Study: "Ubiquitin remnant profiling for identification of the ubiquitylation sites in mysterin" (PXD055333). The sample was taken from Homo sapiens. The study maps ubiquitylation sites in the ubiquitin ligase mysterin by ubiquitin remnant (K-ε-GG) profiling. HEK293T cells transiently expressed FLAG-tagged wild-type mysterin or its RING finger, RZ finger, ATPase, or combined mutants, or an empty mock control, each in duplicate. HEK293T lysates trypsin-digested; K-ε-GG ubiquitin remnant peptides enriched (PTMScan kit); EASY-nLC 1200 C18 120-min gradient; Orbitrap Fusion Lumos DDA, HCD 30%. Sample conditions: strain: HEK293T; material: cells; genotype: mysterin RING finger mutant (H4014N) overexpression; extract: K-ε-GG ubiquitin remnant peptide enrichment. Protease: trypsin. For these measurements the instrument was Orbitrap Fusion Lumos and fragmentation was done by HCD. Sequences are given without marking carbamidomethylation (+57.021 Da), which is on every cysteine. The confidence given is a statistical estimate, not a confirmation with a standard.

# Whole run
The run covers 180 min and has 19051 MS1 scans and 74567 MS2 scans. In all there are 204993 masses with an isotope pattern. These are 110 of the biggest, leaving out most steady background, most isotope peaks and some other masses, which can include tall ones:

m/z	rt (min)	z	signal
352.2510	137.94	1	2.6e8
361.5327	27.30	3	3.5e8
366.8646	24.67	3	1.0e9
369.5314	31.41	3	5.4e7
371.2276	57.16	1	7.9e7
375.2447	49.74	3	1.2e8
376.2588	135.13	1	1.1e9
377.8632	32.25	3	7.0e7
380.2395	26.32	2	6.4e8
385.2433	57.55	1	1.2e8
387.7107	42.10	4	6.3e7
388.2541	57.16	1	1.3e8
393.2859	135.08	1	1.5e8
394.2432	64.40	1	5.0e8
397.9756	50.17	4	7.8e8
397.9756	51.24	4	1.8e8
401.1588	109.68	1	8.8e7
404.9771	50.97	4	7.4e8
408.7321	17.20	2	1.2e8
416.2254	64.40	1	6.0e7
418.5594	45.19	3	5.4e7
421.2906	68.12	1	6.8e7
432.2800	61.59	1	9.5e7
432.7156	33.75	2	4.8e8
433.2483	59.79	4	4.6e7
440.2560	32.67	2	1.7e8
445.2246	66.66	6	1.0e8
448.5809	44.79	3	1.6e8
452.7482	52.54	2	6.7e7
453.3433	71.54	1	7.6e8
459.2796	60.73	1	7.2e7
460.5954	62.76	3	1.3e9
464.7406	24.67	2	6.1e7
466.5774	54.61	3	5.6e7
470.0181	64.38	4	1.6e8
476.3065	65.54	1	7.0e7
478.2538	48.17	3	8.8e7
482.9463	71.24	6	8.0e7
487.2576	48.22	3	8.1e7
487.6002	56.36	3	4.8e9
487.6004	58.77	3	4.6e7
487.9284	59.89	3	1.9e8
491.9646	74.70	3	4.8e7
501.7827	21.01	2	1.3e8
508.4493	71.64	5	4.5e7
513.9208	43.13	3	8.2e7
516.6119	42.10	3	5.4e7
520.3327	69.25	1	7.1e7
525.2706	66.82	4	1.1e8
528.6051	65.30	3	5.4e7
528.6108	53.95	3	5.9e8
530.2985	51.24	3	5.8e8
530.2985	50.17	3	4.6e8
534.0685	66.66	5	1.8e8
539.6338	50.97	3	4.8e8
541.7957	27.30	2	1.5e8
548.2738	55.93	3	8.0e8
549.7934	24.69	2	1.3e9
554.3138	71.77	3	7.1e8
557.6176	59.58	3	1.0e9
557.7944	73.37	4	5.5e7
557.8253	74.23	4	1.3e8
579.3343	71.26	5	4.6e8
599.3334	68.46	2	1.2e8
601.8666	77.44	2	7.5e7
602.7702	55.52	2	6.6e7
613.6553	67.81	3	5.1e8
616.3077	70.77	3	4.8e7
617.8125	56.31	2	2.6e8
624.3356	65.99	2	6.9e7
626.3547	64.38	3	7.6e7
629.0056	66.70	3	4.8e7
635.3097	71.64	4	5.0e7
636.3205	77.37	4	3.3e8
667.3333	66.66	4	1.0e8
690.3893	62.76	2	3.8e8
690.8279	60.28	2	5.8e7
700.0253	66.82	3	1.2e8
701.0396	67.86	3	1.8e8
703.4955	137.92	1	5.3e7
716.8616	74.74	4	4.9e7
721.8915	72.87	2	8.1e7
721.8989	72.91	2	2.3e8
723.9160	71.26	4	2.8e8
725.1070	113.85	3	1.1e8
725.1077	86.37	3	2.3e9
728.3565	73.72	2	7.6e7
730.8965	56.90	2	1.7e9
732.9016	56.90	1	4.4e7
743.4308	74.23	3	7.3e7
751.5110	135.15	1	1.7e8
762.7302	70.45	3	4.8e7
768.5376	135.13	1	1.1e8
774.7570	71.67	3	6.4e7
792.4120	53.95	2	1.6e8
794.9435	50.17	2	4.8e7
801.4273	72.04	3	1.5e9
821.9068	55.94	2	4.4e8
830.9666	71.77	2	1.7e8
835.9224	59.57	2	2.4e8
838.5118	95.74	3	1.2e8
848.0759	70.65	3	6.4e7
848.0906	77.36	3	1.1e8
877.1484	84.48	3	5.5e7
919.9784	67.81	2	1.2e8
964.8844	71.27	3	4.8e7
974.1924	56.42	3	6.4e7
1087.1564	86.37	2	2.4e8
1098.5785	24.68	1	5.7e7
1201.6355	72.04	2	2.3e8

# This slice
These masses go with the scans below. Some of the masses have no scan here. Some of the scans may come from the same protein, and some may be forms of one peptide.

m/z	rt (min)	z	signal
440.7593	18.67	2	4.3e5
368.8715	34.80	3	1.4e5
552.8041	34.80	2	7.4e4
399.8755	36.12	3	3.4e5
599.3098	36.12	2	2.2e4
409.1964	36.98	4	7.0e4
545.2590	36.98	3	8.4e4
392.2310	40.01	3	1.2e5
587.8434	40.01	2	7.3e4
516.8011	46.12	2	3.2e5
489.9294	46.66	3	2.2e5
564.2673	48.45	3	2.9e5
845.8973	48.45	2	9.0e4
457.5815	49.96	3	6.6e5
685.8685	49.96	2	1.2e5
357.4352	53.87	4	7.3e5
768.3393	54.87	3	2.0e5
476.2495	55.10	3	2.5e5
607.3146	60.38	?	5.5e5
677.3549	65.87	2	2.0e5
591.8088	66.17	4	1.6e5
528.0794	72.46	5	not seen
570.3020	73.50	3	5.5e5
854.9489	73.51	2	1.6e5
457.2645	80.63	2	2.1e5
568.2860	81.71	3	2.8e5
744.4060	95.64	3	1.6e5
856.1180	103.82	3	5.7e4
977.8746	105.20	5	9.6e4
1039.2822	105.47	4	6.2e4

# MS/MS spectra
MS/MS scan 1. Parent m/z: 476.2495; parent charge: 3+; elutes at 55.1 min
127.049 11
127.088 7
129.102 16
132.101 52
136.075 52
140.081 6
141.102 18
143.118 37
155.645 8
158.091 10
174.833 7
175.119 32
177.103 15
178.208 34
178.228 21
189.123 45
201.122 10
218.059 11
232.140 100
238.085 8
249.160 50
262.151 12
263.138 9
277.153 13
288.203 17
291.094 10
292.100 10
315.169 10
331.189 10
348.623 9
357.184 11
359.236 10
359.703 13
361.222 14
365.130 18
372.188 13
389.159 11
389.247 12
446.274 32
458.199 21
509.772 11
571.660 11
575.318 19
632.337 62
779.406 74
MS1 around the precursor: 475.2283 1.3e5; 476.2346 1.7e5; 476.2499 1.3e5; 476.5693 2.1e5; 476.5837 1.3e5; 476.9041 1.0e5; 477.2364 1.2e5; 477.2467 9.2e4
Putative IDs: {"LYEK[GG]FGESALR": 0.99}
Protein: BLOC-2 complex member HPS5 (HPS5, Q9UPZ3)
Ion assignments: 175.119 is y1 +R | 288.203 is y2 +L | 359.236 is y3 +A | 446.274 is y4 +S | 575.318 is y5 +E | 632.337 is y6 +G | 779.406 is y7 +F | 277.153 is b2 +LY | 158.091 is y1-NH3 | 249.160 is a2 | 136.075 is imm(Y)

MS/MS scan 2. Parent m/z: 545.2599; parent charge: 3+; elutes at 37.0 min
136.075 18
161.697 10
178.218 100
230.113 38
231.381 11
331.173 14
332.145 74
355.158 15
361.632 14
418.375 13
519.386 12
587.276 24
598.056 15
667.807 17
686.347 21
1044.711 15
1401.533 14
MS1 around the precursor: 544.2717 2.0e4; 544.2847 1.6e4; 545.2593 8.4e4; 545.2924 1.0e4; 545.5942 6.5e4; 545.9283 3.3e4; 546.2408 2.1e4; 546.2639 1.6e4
Putative IDs: {"GK[GG]PEQMYVSSEHK": 0.90}
Protein: BLOC-2 complex member HPS5 (HPS5, Q9UPZ3)
Ion assignments: 587.276 is y5 | 686.347 is y6 +V | 667.807 is y11 2+ | 136.075 is imm(Y)

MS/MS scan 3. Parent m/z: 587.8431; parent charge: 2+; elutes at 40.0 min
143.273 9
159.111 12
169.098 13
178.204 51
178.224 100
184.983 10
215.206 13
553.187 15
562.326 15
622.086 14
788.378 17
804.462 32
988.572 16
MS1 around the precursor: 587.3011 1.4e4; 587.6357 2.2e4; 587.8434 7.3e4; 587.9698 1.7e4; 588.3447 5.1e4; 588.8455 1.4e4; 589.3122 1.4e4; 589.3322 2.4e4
Putative IDs: {"VSAIK[GG]LNTSK": 0.85}
Protein: BLOC-2 complex member HPS5 (HPS5, Q9UPZ3)
Ion assignments: 562.326 is y5 | 804.462 is y6 +K[GG] | 988.572 is y8 +AI | 169.098 is b2-H2O | 159.111 is a2

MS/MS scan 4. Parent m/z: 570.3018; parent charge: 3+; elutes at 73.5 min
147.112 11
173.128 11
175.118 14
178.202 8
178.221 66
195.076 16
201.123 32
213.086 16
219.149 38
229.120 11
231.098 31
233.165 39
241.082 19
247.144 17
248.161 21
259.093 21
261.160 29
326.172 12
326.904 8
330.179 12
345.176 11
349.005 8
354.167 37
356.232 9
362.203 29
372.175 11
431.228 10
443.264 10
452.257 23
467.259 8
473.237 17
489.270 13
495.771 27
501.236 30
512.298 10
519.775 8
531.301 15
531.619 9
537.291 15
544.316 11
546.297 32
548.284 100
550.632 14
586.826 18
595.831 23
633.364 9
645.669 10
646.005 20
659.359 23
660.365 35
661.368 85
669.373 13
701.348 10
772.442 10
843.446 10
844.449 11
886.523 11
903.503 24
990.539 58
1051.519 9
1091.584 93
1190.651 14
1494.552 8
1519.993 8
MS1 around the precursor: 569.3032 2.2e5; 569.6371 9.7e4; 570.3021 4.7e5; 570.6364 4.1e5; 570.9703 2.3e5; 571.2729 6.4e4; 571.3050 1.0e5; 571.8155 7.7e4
Putative IDs: {"EELFVTSK[GG]LWNTK": 0.99}
Protein: Aldo-keto reductase family 1 member A1 (AKR1A1, P14550)
Ion assignments: 147.112 is y1 +K | 248.161 is y2 +T | 362.203 is y3 +N | 548.284 is y4 +W | 661.368 is y5 +L | 903.503 is y6 +K[GG] | 452.257 is y6 2+ | 990.539 is y7 +S | 495.771 is y7 2+ | 1091.584 is y8 +T | 546.297 is y8 2+ | 1190.651 is y9 +V | 595.831 is y9 2+ | 259.093 is b2 +EE | 372.175 is b3 +L | 345.176 is y3-NH3 | 537.291 is y8-H2O 2+ | 586.826 is y9-H2O 2+ | 660.365 is y10-H2O 2+ | 241.082 is b2-H2O | 354.167 is b3-H2O | 501.236 is b4-H2O | 701.348 is b6-H2O | 231.098 is a2 | 173.128 is internal VT-CO | 201.123 is internal VT | 219.149 is internal FV-CO | 233.165 is internal LF-CO | 247.144 is internal FV | 261.160 is internal LF | 330.179 is internal SK[GG] | 356.232 is internal K[GG]L | 431.228 is internal TSK[GG] | 443.264 is internal SK[GG]L | 489.270 is internal ELFV

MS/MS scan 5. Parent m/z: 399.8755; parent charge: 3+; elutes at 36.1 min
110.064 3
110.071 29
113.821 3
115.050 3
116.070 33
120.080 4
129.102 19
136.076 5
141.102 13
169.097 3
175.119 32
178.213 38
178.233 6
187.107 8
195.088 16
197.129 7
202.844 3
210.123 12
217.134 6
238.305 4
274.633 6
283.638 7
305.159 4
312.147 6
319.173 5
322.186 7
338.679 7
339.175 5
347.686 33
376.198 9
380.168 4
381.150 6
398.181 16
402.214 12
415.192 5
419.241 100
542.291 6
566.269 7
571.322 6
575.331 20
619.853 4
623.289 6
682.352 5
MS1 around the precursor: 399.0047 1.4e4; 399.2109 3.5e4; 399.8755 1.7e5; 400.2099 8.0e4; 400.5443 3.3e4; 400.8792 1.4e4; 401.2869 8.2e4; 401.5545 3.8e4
Putative IDs: {"HGGEK[GG]GVPFR": 0.99}
Protein: Alpha-globin transcription factor CP2 (TFCP2, Q12800) (or a close relative)
Ion assignments: 175.119 is y1 +R | 322.186 is y2 +F | 419.241 is y3 +P | 210.123 is y3 2+ | 575.331 is y5 +GV | 195.088 is b2 +HG | 381.150 is b4 +GE | 623.289 is b5 +K[GG] | 312.147 is b5 2+ | 305.159 is y2-NH3 | 402.214 is y3-NH3 | 115.050 is internal GG | 197.129 is internal VP | 110.071 is imm(H) | 120.080 is imm(F)

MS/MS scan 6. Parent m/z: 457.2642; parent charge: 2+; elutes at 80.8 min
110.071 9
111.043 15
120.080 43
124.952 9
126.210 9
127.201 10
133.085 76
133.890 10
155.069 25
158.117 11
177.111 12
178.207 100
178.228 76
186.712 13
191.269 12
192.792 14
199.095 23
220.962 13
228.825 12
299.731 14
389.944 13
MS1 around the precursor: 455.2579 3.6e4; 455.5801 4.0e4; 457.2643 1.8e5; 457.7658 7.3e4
Putative IDs: unknown

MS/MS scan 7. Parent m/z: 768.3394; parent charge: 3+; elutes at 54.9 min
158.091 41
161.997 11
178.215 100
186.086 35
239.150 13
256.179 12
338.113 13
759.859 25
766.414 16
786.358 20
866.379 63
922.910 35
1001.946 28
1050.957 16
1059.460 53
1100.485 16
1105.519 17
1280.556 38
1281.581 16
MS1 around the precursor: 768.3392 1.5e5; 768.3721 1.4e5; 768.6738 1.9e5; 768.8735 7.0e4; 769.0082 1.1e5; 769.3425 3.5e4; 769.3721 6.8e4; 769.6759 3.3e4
Putative IDs: {"NADGTICYDSTHYK[GG]ETWK": 0.55, "NADGTICYDSTHYKETWK[GG]": 0.30}
Protein: Aldo-keto reductase family 1 member A1 (AKR1A1, P14550)
Ion assignments (best match): 786.358 is y11 2+ | 866.379 is y12 2+ +C | 922.910 is y13 2+ +I | 1001.946 is y15 2+ +GT | 1059.460 is y16 2+ +D | 186.086 is b2 +NA | 158.091 is a2

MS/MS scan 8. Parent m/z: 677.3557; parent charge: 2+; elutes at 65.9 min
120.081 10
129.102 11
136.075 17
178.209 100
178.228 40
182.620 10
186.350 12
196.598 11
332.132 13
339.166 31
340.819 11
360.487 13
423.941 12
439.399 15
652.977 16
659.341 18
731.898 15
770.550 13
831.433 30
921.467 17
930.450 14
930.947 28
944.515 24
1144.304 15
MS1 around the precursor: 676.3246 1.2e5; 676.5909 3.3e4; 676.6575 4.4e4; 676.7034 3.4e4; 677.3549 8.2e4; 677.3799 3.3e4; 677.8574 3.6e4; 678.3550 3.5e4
Putative IDs: {"[Gln->pyro-Glu]-QLNALNK[GG]NWR": 0.90}
Protein: Aldo-keto reductase family 1 member A1 (AKR1A1, P14550)
Ion assignments: 831.433 is y5 | 944.515 is y6 +L | 339.166 is b3 +[Gln->pyro-Glu]-QLN

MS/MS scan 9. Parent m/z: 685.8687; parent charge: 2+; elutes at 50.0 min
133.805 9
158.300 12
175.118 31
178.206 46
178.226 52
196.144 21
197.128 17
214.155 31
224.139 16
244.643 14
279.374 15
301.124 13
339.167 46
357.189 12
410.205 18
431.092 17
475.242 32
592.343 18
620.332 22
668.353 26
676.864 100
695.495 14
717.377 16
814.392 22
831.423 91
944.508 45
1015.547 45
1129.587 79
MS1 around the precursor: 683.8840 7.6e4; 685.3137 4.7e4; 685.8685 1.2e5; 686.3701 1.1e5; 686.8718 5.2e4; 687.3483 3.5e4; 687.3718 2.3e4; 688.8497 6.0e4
Putative IDs: {"QLNALNK[GG]NWR": 0.99}
Protein: Aldo-keto reductase family 1 member A1 (AKR1A1, P14550)
Ion assignments: 175.118 is y1 +R | 475.242 is y3 +NW | 717.377 is y4 +K[GG] | 831.423 is y5 +N | 944.508 is y6 +L | 1015.547 is y7 +A | 1129.587 is y8 +N | 814.392 is y5-NH3 | 224.139 is b2-H2O | 339.167 is b3-NH3 | 410.205 is b4-NH3 | 214.155 is a2 | 676.864 is precursor-H2O 2+ | 357.189 is internal NK[GG]

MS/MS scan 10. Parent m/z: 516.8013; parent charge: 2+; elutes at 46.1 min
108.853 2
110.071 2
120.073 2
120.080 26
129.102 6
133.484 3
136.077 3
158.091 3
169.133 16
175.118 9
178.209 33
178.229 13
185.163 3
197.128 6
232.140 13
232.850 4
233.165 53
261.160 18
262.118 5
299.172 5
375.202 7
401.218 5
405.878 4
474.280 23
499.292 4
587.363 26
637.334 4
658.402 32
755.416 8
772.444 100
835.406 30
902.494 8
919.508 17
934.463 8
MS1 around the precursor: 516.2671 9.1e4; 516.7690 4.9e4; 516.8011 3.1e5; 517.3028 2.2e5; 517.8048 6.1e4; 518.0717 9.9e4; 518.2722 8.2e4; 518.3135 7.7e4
Putative IDs: {"LFNALK[GG]GR": 0.70, "LFNAIK[GG]GR": 0.25}
Protein: Alpha-globin transcription factor CP2 (TFCP2, Q12800) (or a close relative)
Ion assignments (best match): 175.118 is y1 +R | 232.140 is y2 +G | 474.280 is y3 +K[GG] | 587.363 is y4 +L | 658.402 is y5 +A | 772.444 is y6 +N | 919.508 is y7 +F | 261.160 is b2 +LF | 375.202 is b3 +N | 158.091 is y1-NH3 | 755.416 is y6-NH3 | 902.494 is y7-NH3 | 233.165 is a2 | 262.118 is internal FN | 299.172 is internal NAL | 120.080 is imm(F)

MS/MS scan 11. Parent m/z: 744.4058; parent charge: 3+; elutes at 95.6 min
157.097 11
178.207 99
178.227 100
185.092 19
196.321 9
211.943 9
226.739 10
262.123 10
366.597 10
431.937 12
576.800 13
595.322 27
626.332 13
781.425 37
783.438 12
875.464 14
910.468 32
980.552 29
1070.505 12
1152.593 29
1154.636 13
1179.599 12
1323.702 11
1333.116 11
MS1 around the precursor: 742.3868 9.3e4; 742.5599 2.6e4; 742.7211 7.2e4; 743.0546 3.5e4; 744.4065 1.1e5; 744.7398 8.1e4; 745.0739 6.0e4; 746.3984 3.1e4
Putative IDs: {"SPSPLVSLQAVK[GG]ESVSSFVR": 0.90}
Protein: BLOC-2 complex member HPS5 (HPS5, Q9UPZ3)
Ion assignments: 595.322 is y5 | 781.425 is y7 +SV | 910.468 is y8 +E | 1152.593 is y9 +K[GG] | 576.800 is y9 2+ | 626.332 is y10 2+ +V | 875.464 is y15 2+ | 185.092 is b2 +SP | 980.552 is b10 | 157.097 is a2

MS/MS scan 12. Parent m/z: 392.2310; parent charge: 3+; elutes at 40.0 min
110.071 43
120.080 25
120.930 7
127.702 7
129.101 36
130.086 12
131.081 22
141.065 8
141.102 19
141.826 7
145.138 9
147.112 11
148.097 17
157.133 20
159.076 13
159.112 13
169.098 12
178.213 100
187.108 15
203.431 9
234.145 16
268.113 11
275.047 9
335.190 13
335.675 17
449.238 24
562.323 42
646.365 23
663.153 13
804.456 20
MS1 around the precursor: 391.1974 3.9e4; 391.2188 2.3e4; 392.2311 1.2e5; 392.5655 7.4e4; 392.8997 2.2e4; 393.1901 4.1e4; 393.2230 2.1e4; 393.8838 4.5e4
Putative IDs: {"VSAIK[GG]LNTSK": 0.99}
Protein: BLOC-2 complex member HPS5 (HPS5, Q9UPZ3)
Ion assignments: 147.112 is y1 +K | 234.145 is y2 +S | 335.190 is y3 +T | 449.238 is y4 +N | 562.323 is y5 +L | 804.456 is y6 +K[GG] | 187.108 is b2 +VS | 129.101 is y1-H2O | 130.086 is y1-NH3 | 169.098 is b2-H2O | 159.112 is a2

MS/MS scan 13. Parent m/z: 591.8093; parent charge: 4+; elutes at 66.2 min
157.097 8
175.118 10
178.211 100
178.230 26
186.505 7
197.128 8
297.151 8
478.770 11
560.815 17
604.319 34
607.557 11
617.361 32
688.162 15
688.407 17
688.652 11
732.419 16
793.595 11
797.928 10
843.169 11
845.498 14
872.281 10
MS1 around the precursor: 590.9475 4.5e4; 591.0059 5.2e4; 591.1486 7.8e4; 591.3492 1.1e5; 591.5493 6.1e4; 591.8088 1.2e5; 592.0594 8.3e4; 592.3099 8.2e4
Putative IDs: {"SPSQK[GG]ECTVLFQIKPQGFR": 0.90}
Protein: DNA repair protein RAD51 homolog 3 (RAD51C, O43502)
Ion assignments: 175.118 is y1 +R | 604.319 is y5 | 732.419 is y6 +K | 845.498 is y7 +I | 560.815 is y9 2+ +FQ | 617.361 is y10 2+ +L | 478.770 is y8-NH3 2+ | 157.097 is a2

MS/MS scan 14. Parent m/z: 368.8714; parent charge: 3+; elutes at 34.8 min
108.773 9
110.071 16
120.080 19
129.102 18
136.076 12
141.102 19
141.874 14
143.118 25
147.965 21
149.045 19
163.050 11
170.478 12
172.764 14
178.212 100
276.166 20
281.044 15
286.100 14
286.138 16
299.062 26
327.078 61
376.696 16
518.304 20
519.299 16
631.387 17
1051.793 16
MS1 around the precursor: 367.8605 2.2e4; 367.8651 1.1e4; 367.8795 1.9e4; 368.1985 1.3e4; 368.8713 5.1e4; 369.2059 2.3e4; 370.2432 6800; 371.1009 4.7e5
Putative IDs: {"AVDSTLK[GG]TR": 0.99}
Protein: Dual E2 ubiquitin-conjugating enzyme/E3 ubiquitin-protein ligase BIRC6 (BIRC6, Q9NR09)
Ion assignments: 276.166 is y2 +TR | 518.304 is y3 +K[GG] | 631.387 is y4 +L | 286.138 is b3 +AVD | 143.118 is a2

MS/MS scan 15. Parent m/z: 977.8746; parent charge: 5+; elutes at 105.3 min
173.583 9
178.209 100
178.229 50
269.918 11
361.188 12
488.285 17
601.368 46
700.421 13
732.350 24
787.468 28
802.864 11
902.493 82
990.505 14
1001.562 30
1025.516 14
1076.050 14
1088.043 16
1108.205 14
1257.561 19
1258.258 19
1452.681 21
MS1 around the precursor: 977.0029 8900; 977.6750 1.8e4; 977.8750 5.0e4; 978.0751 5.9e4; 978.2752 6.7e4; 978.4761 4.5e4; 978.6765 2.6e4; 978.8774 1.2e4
Putative IDs: no peptide assigned

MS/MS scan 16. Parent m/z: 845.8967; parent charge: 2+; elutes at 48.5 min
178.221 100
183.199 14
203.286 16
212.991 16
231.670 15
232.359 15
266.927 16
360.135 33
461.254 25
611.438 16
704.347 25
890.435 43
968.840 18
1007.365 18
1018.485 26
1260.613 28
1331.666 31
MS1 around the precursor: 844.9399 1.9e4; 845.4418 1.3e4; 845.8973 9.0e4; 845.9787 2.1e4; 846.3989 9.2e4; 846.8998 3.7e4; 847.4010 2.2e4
Putative IDs: {"CAQAK[GG]QWGWTQGR": 0.99}
Protein: Large ribosomal subunit protein uL22 (RPL17, P18621)
Ion assignments: 461.254 is y4 | 704.347 is y6 +GW | 890.435 is y7 +W | 1018.485 is y8 +Q | 1260.613 is y9 +K[GG] | 1331.666 is y10 +A | 360.135 is b3 +CAQ

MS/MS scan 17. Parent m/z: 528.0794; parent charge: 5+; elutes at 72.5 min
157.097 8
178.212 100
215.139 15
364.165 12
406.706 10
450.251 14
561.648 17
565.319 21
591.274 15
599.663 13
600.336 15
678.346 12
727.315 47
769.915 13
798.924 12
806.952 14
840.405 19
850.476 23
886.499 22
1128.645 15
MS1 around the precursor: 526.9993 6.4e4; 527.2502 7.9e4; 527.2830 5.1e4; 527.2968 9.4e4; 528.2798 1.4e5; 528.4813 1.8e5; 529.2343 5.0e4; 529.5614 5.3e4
Putative IDs: {"AFAHDAGGLPSGTGGLVK[GG]NSFHLLR": 0.90}
Protein: Isoform 3 of Rapamycin-insensitive companion of mTOR (RICTOR, Q6R327-3) (or a close relative)
Ion assignments: 886.499 is y7 | 1128.645 is y8 +K[GG] | 806.952 is y14 2+ | 850.476 is y15 2+ +S | 599.663 is y16 3+ +P | 727.315 is b8 | 364.165 is b8 2+ | 840.405 is b9 +L | 769.915 is y13-NH3 2+

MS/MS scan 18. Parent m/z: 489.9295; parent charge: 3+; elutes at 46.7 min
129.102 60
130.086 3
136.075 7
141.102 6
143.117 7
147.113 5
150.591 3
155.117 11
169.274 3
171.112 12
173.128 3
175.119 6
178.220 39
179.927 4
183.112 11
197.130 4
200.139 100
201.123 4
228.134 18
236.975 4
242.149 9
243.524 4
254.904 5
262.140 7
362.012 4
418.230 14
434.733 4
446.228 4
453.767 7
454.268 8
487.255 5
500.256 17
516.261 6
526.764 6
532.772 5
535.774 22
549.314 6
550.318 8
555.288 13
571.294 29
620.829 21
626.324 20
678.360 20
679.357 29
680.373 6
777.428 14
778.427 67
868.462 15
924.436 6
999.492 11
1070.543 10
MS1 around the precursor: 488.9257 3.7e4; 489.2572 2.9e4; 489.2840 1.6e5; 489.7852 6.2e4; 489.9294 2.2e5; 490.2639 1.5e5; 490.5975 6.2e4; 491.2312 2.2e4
Putative IDs: {"NIVAAMK[GG]AHGVDK": 0.99}
Protein: Flavin reductase (NADPH) (BLVRB, P30043)
Ion assignments: 147.113 is y1 +K | 262.140 is y2 +D | 418.230 is y4 +GV | 555.288 is y5 +H | 626.324 is y6 +A | 868.462 is y7 +K[GG] | 434.733 is y7 2+ | 999.492 is y8 +M | 500.256 is y8 2+ | 1070.543 is y9 +A | 535.774 is y9 2+ | 571.294 is y10 2+ +A | 620.829 is y11 2+ +V | 228.134 is b2 +NI | 129.102 is y1-H2O | 130.086 is y1-NH3 | 526.764 is y9-H2O 2+ | 200.139 is a2 | 143.117 is internal VA-CO | 171.112 is internal VA | 242.149 is internal VAA | 516.261 is internal AAMK[GG]

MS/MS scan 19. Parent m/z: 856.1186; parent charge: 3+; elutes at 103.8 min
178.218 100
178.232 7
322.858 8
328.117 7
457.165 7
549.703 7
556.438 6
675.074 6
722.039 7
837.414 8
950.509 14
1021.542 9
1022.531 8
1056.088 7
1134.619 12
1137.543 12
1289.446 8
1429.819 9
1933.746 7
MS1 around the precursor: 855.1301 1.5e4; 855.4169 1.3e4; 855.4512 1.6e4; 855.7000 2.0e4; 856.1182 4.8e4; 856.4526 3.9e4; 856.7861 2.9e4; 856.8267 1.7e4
Putative IDs: {"DPDEPVLLEEPVVLALAEK[GG]YGR": 0.90}
Protein: Aldo-keto reductase family 1 member A1 (AKR1A1, P14550)
Ion assignments: 837.414 is y6 | 950.509 is y7 +L | 1021.542 is y8 +A | 1134.619 is y9 +L | 1429.819 is y12 +PVV | 328.117 is b3 +DPD | 457.165 is b4 +E | 1137.543 is b10

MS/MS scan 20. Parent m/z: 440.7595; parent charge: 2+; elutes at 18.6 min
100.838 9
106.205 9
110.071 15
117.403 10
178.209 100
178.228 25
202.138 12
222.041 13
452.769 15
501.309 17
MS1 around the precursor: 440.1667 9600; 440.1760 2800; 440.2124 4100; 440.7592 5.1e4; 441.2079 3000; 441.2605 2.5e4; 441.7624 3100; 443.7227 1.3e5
Putative IDs: {"K[GG]HVGGIR": 0.55}
Protein: Isoform 3 of Rapamycin-insensitive companion of mTOR (RICTOR, Q6R327-3), if the peptide is right
Ion assignments: 501.309 is y5 | 110.071 is imm(H)

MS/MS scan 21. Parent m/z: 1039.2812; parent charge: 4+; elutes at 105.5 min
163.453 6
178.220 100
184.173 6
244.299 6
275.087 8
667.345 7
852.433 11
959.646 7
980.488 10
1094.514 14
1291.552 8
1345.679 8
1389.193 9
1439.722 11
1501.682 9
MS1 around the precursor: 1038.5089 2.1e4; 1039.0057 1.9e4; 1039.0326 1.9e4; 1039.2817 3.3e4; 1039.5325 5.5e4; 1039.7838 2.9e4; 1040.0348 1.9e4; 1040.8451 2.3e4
Putative IDs: {"ILPFQYVLCAATSPAVK[GG]LHDETLTYLNQGQSYEIR as its M+1 isotope": 0.55}
Protein: Alpha-globin transcription factor CP2 (TFCP2, Q12800), if the peptide is right
Ion assignments: 667.345 is y5 | 852.433 is y7 +GQ | 980.488 is y8 +Q | 1094.514 is y9 +N

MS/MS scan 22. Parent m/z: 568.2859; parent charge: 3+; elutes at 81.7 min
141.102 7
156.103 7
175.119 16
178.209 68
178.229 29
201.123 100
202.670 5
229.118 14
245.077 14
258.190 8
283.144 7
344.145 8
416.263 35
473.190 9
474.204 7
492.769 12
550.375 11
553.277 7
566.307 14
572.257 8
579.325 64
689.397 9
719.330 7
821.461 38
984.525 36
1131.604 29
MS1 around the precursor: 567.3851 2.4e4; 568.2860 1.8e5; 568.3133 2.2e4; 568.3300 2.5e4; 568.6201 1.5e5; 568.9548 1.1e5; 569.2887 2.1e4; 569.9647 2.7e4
Putative IDs: {"DIEDVFYK[GG]YGAIR": 0.99}
Protein: Serine/arginine-rich splicing factor 1 (SRSF1, Q07955)
Ion assignments: 175.119 is y1 +R | 416.263 is y4 +GAI | 579.325 is y5 +Y | 821.461 is y6 +K[GG] | 984.525 is y7 +Y | 492.769 is y7 2+ | 1131.604 is y8 +F | 566.307 is y8 2+ | 229.118 is b2 +DI | 473.190 is b4 +ED | 572.257 is b5 +V | 719.330 is b6 +F | 201.123 is a2 | 245.077 is internal ED | 344.145 is internal EDV | 553.277 is internal FYK[GG]

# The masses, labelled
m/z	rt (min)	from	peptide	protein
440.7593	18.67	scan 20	K[GG]HVGGIR (uncertain)	RICTOR, if the peptide is right
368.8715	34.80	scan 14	AVDSTLK[GG]TR	BIRC6
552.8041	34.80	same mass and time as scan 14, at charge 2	AVDSTLK[GG]TR	BIRC6
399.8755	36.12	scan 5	HGGEK[GG]GVPFR	TFCP2 (or a close relative)
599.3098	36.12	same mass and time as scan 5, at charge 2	HGGEK[GG]GVPFR	TFCP2 (or a close relative)
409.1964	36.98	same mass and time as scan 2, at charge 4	GK[GG]PEQMYVSSEHK	HPS5
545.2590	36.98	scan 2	GK[GG]PEQMYVSSEHK	HPS5
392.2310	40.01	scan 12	VSAIK[GG]LNTSK	HPS5
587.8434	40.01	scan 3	VSAIK[GG]LNTSK	HPS5
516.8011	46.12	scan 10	LFNALK[GG]GR (I or L uncertain)	TFCP2 (or a close relative)
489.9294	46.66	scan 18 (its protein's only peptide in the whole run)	NIVAAMK[GG]AHGVDK	BLVRB (rests on one peptide)
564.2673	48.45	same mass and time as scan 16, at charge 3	CAQAK[GG]QWGWTQGR	RPL17
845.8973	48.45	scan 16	CAQAK[GG]QWGWTQGR	RPL17
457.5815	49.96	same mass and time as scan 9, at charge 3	QLNALNK[GG]NWR	AKR1A1
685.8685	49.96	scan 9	QLNALNK[GG]NWR	AKR1A1
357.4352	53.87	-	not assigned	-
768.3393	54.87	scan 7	NADGTICYDSTHYK[GG]ETWK (site uncertain)	AKR1A1
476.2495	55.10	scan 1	LYEK[GG]FGESALR	HPS5
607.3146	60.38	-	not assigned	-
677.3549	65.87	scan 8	[Gln->pyro-Glu]-QLNALNK[GG]NWR	AKR1A1
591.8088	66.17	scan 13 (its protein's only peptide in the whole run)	SPSQK[GG]ECTVLFQIKPQGFR	RAD51C (rests on one peptide)
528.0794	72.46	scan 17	AFAHDAGGLPSGTGGLVK[GG]NSFHLLR	RICTOR (or a close relative)
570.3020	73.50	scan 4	EELFVTSK[GG]LWNTK	AKR1A1
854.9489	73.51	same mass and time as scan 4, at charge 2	EELFVTSK[GG]LWNTK	AKR1A1
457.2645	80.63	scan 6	not assigned	-
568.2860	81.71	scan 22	DIEDVFYK[GG]YGAIR	SRSF1
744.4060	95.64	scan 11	SPSPLVSLQAVK[GG]ESVSSFVR	HPS5
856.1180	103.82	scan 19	DPDEPVLLEEPVVLALAEK[GG]YGR	AKR1A1
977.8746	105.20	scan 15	not assigned	-
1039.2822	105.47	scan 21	ILPFQYVLCAATSPAVK[GG]LHDETLTYLNQGQSYEIR as its M+1 isotope (uncertain)	TFCP2, if the peptide is right

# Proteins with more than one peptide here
- Scans 1, 2, 3, 11 and 12: 4 peptides of BLOC-2 complex member HPS5 (HPS5, Q9UPZ3). These scans cover residues 110-122, 147-156, 532-551 and 855-865 of its 1129 residues.
- Scans 4, 7, 8, 9 and 19: 4 peptides of Aldo-keto reductase family 1 member A1 (AKR1A1, P14550). These scans cover residues 73-85, 128-145, 222-243 and 288-297 of its 325 residues.
- Scans 5 and 10: 2 peptides of Alpha-globin transcription factor CP2 (TFCP2, Q12800). These scans cover residues 201-210 and 377-384 of its 502 residues. Each could also come from a close relative. Scan 21 may belong here too.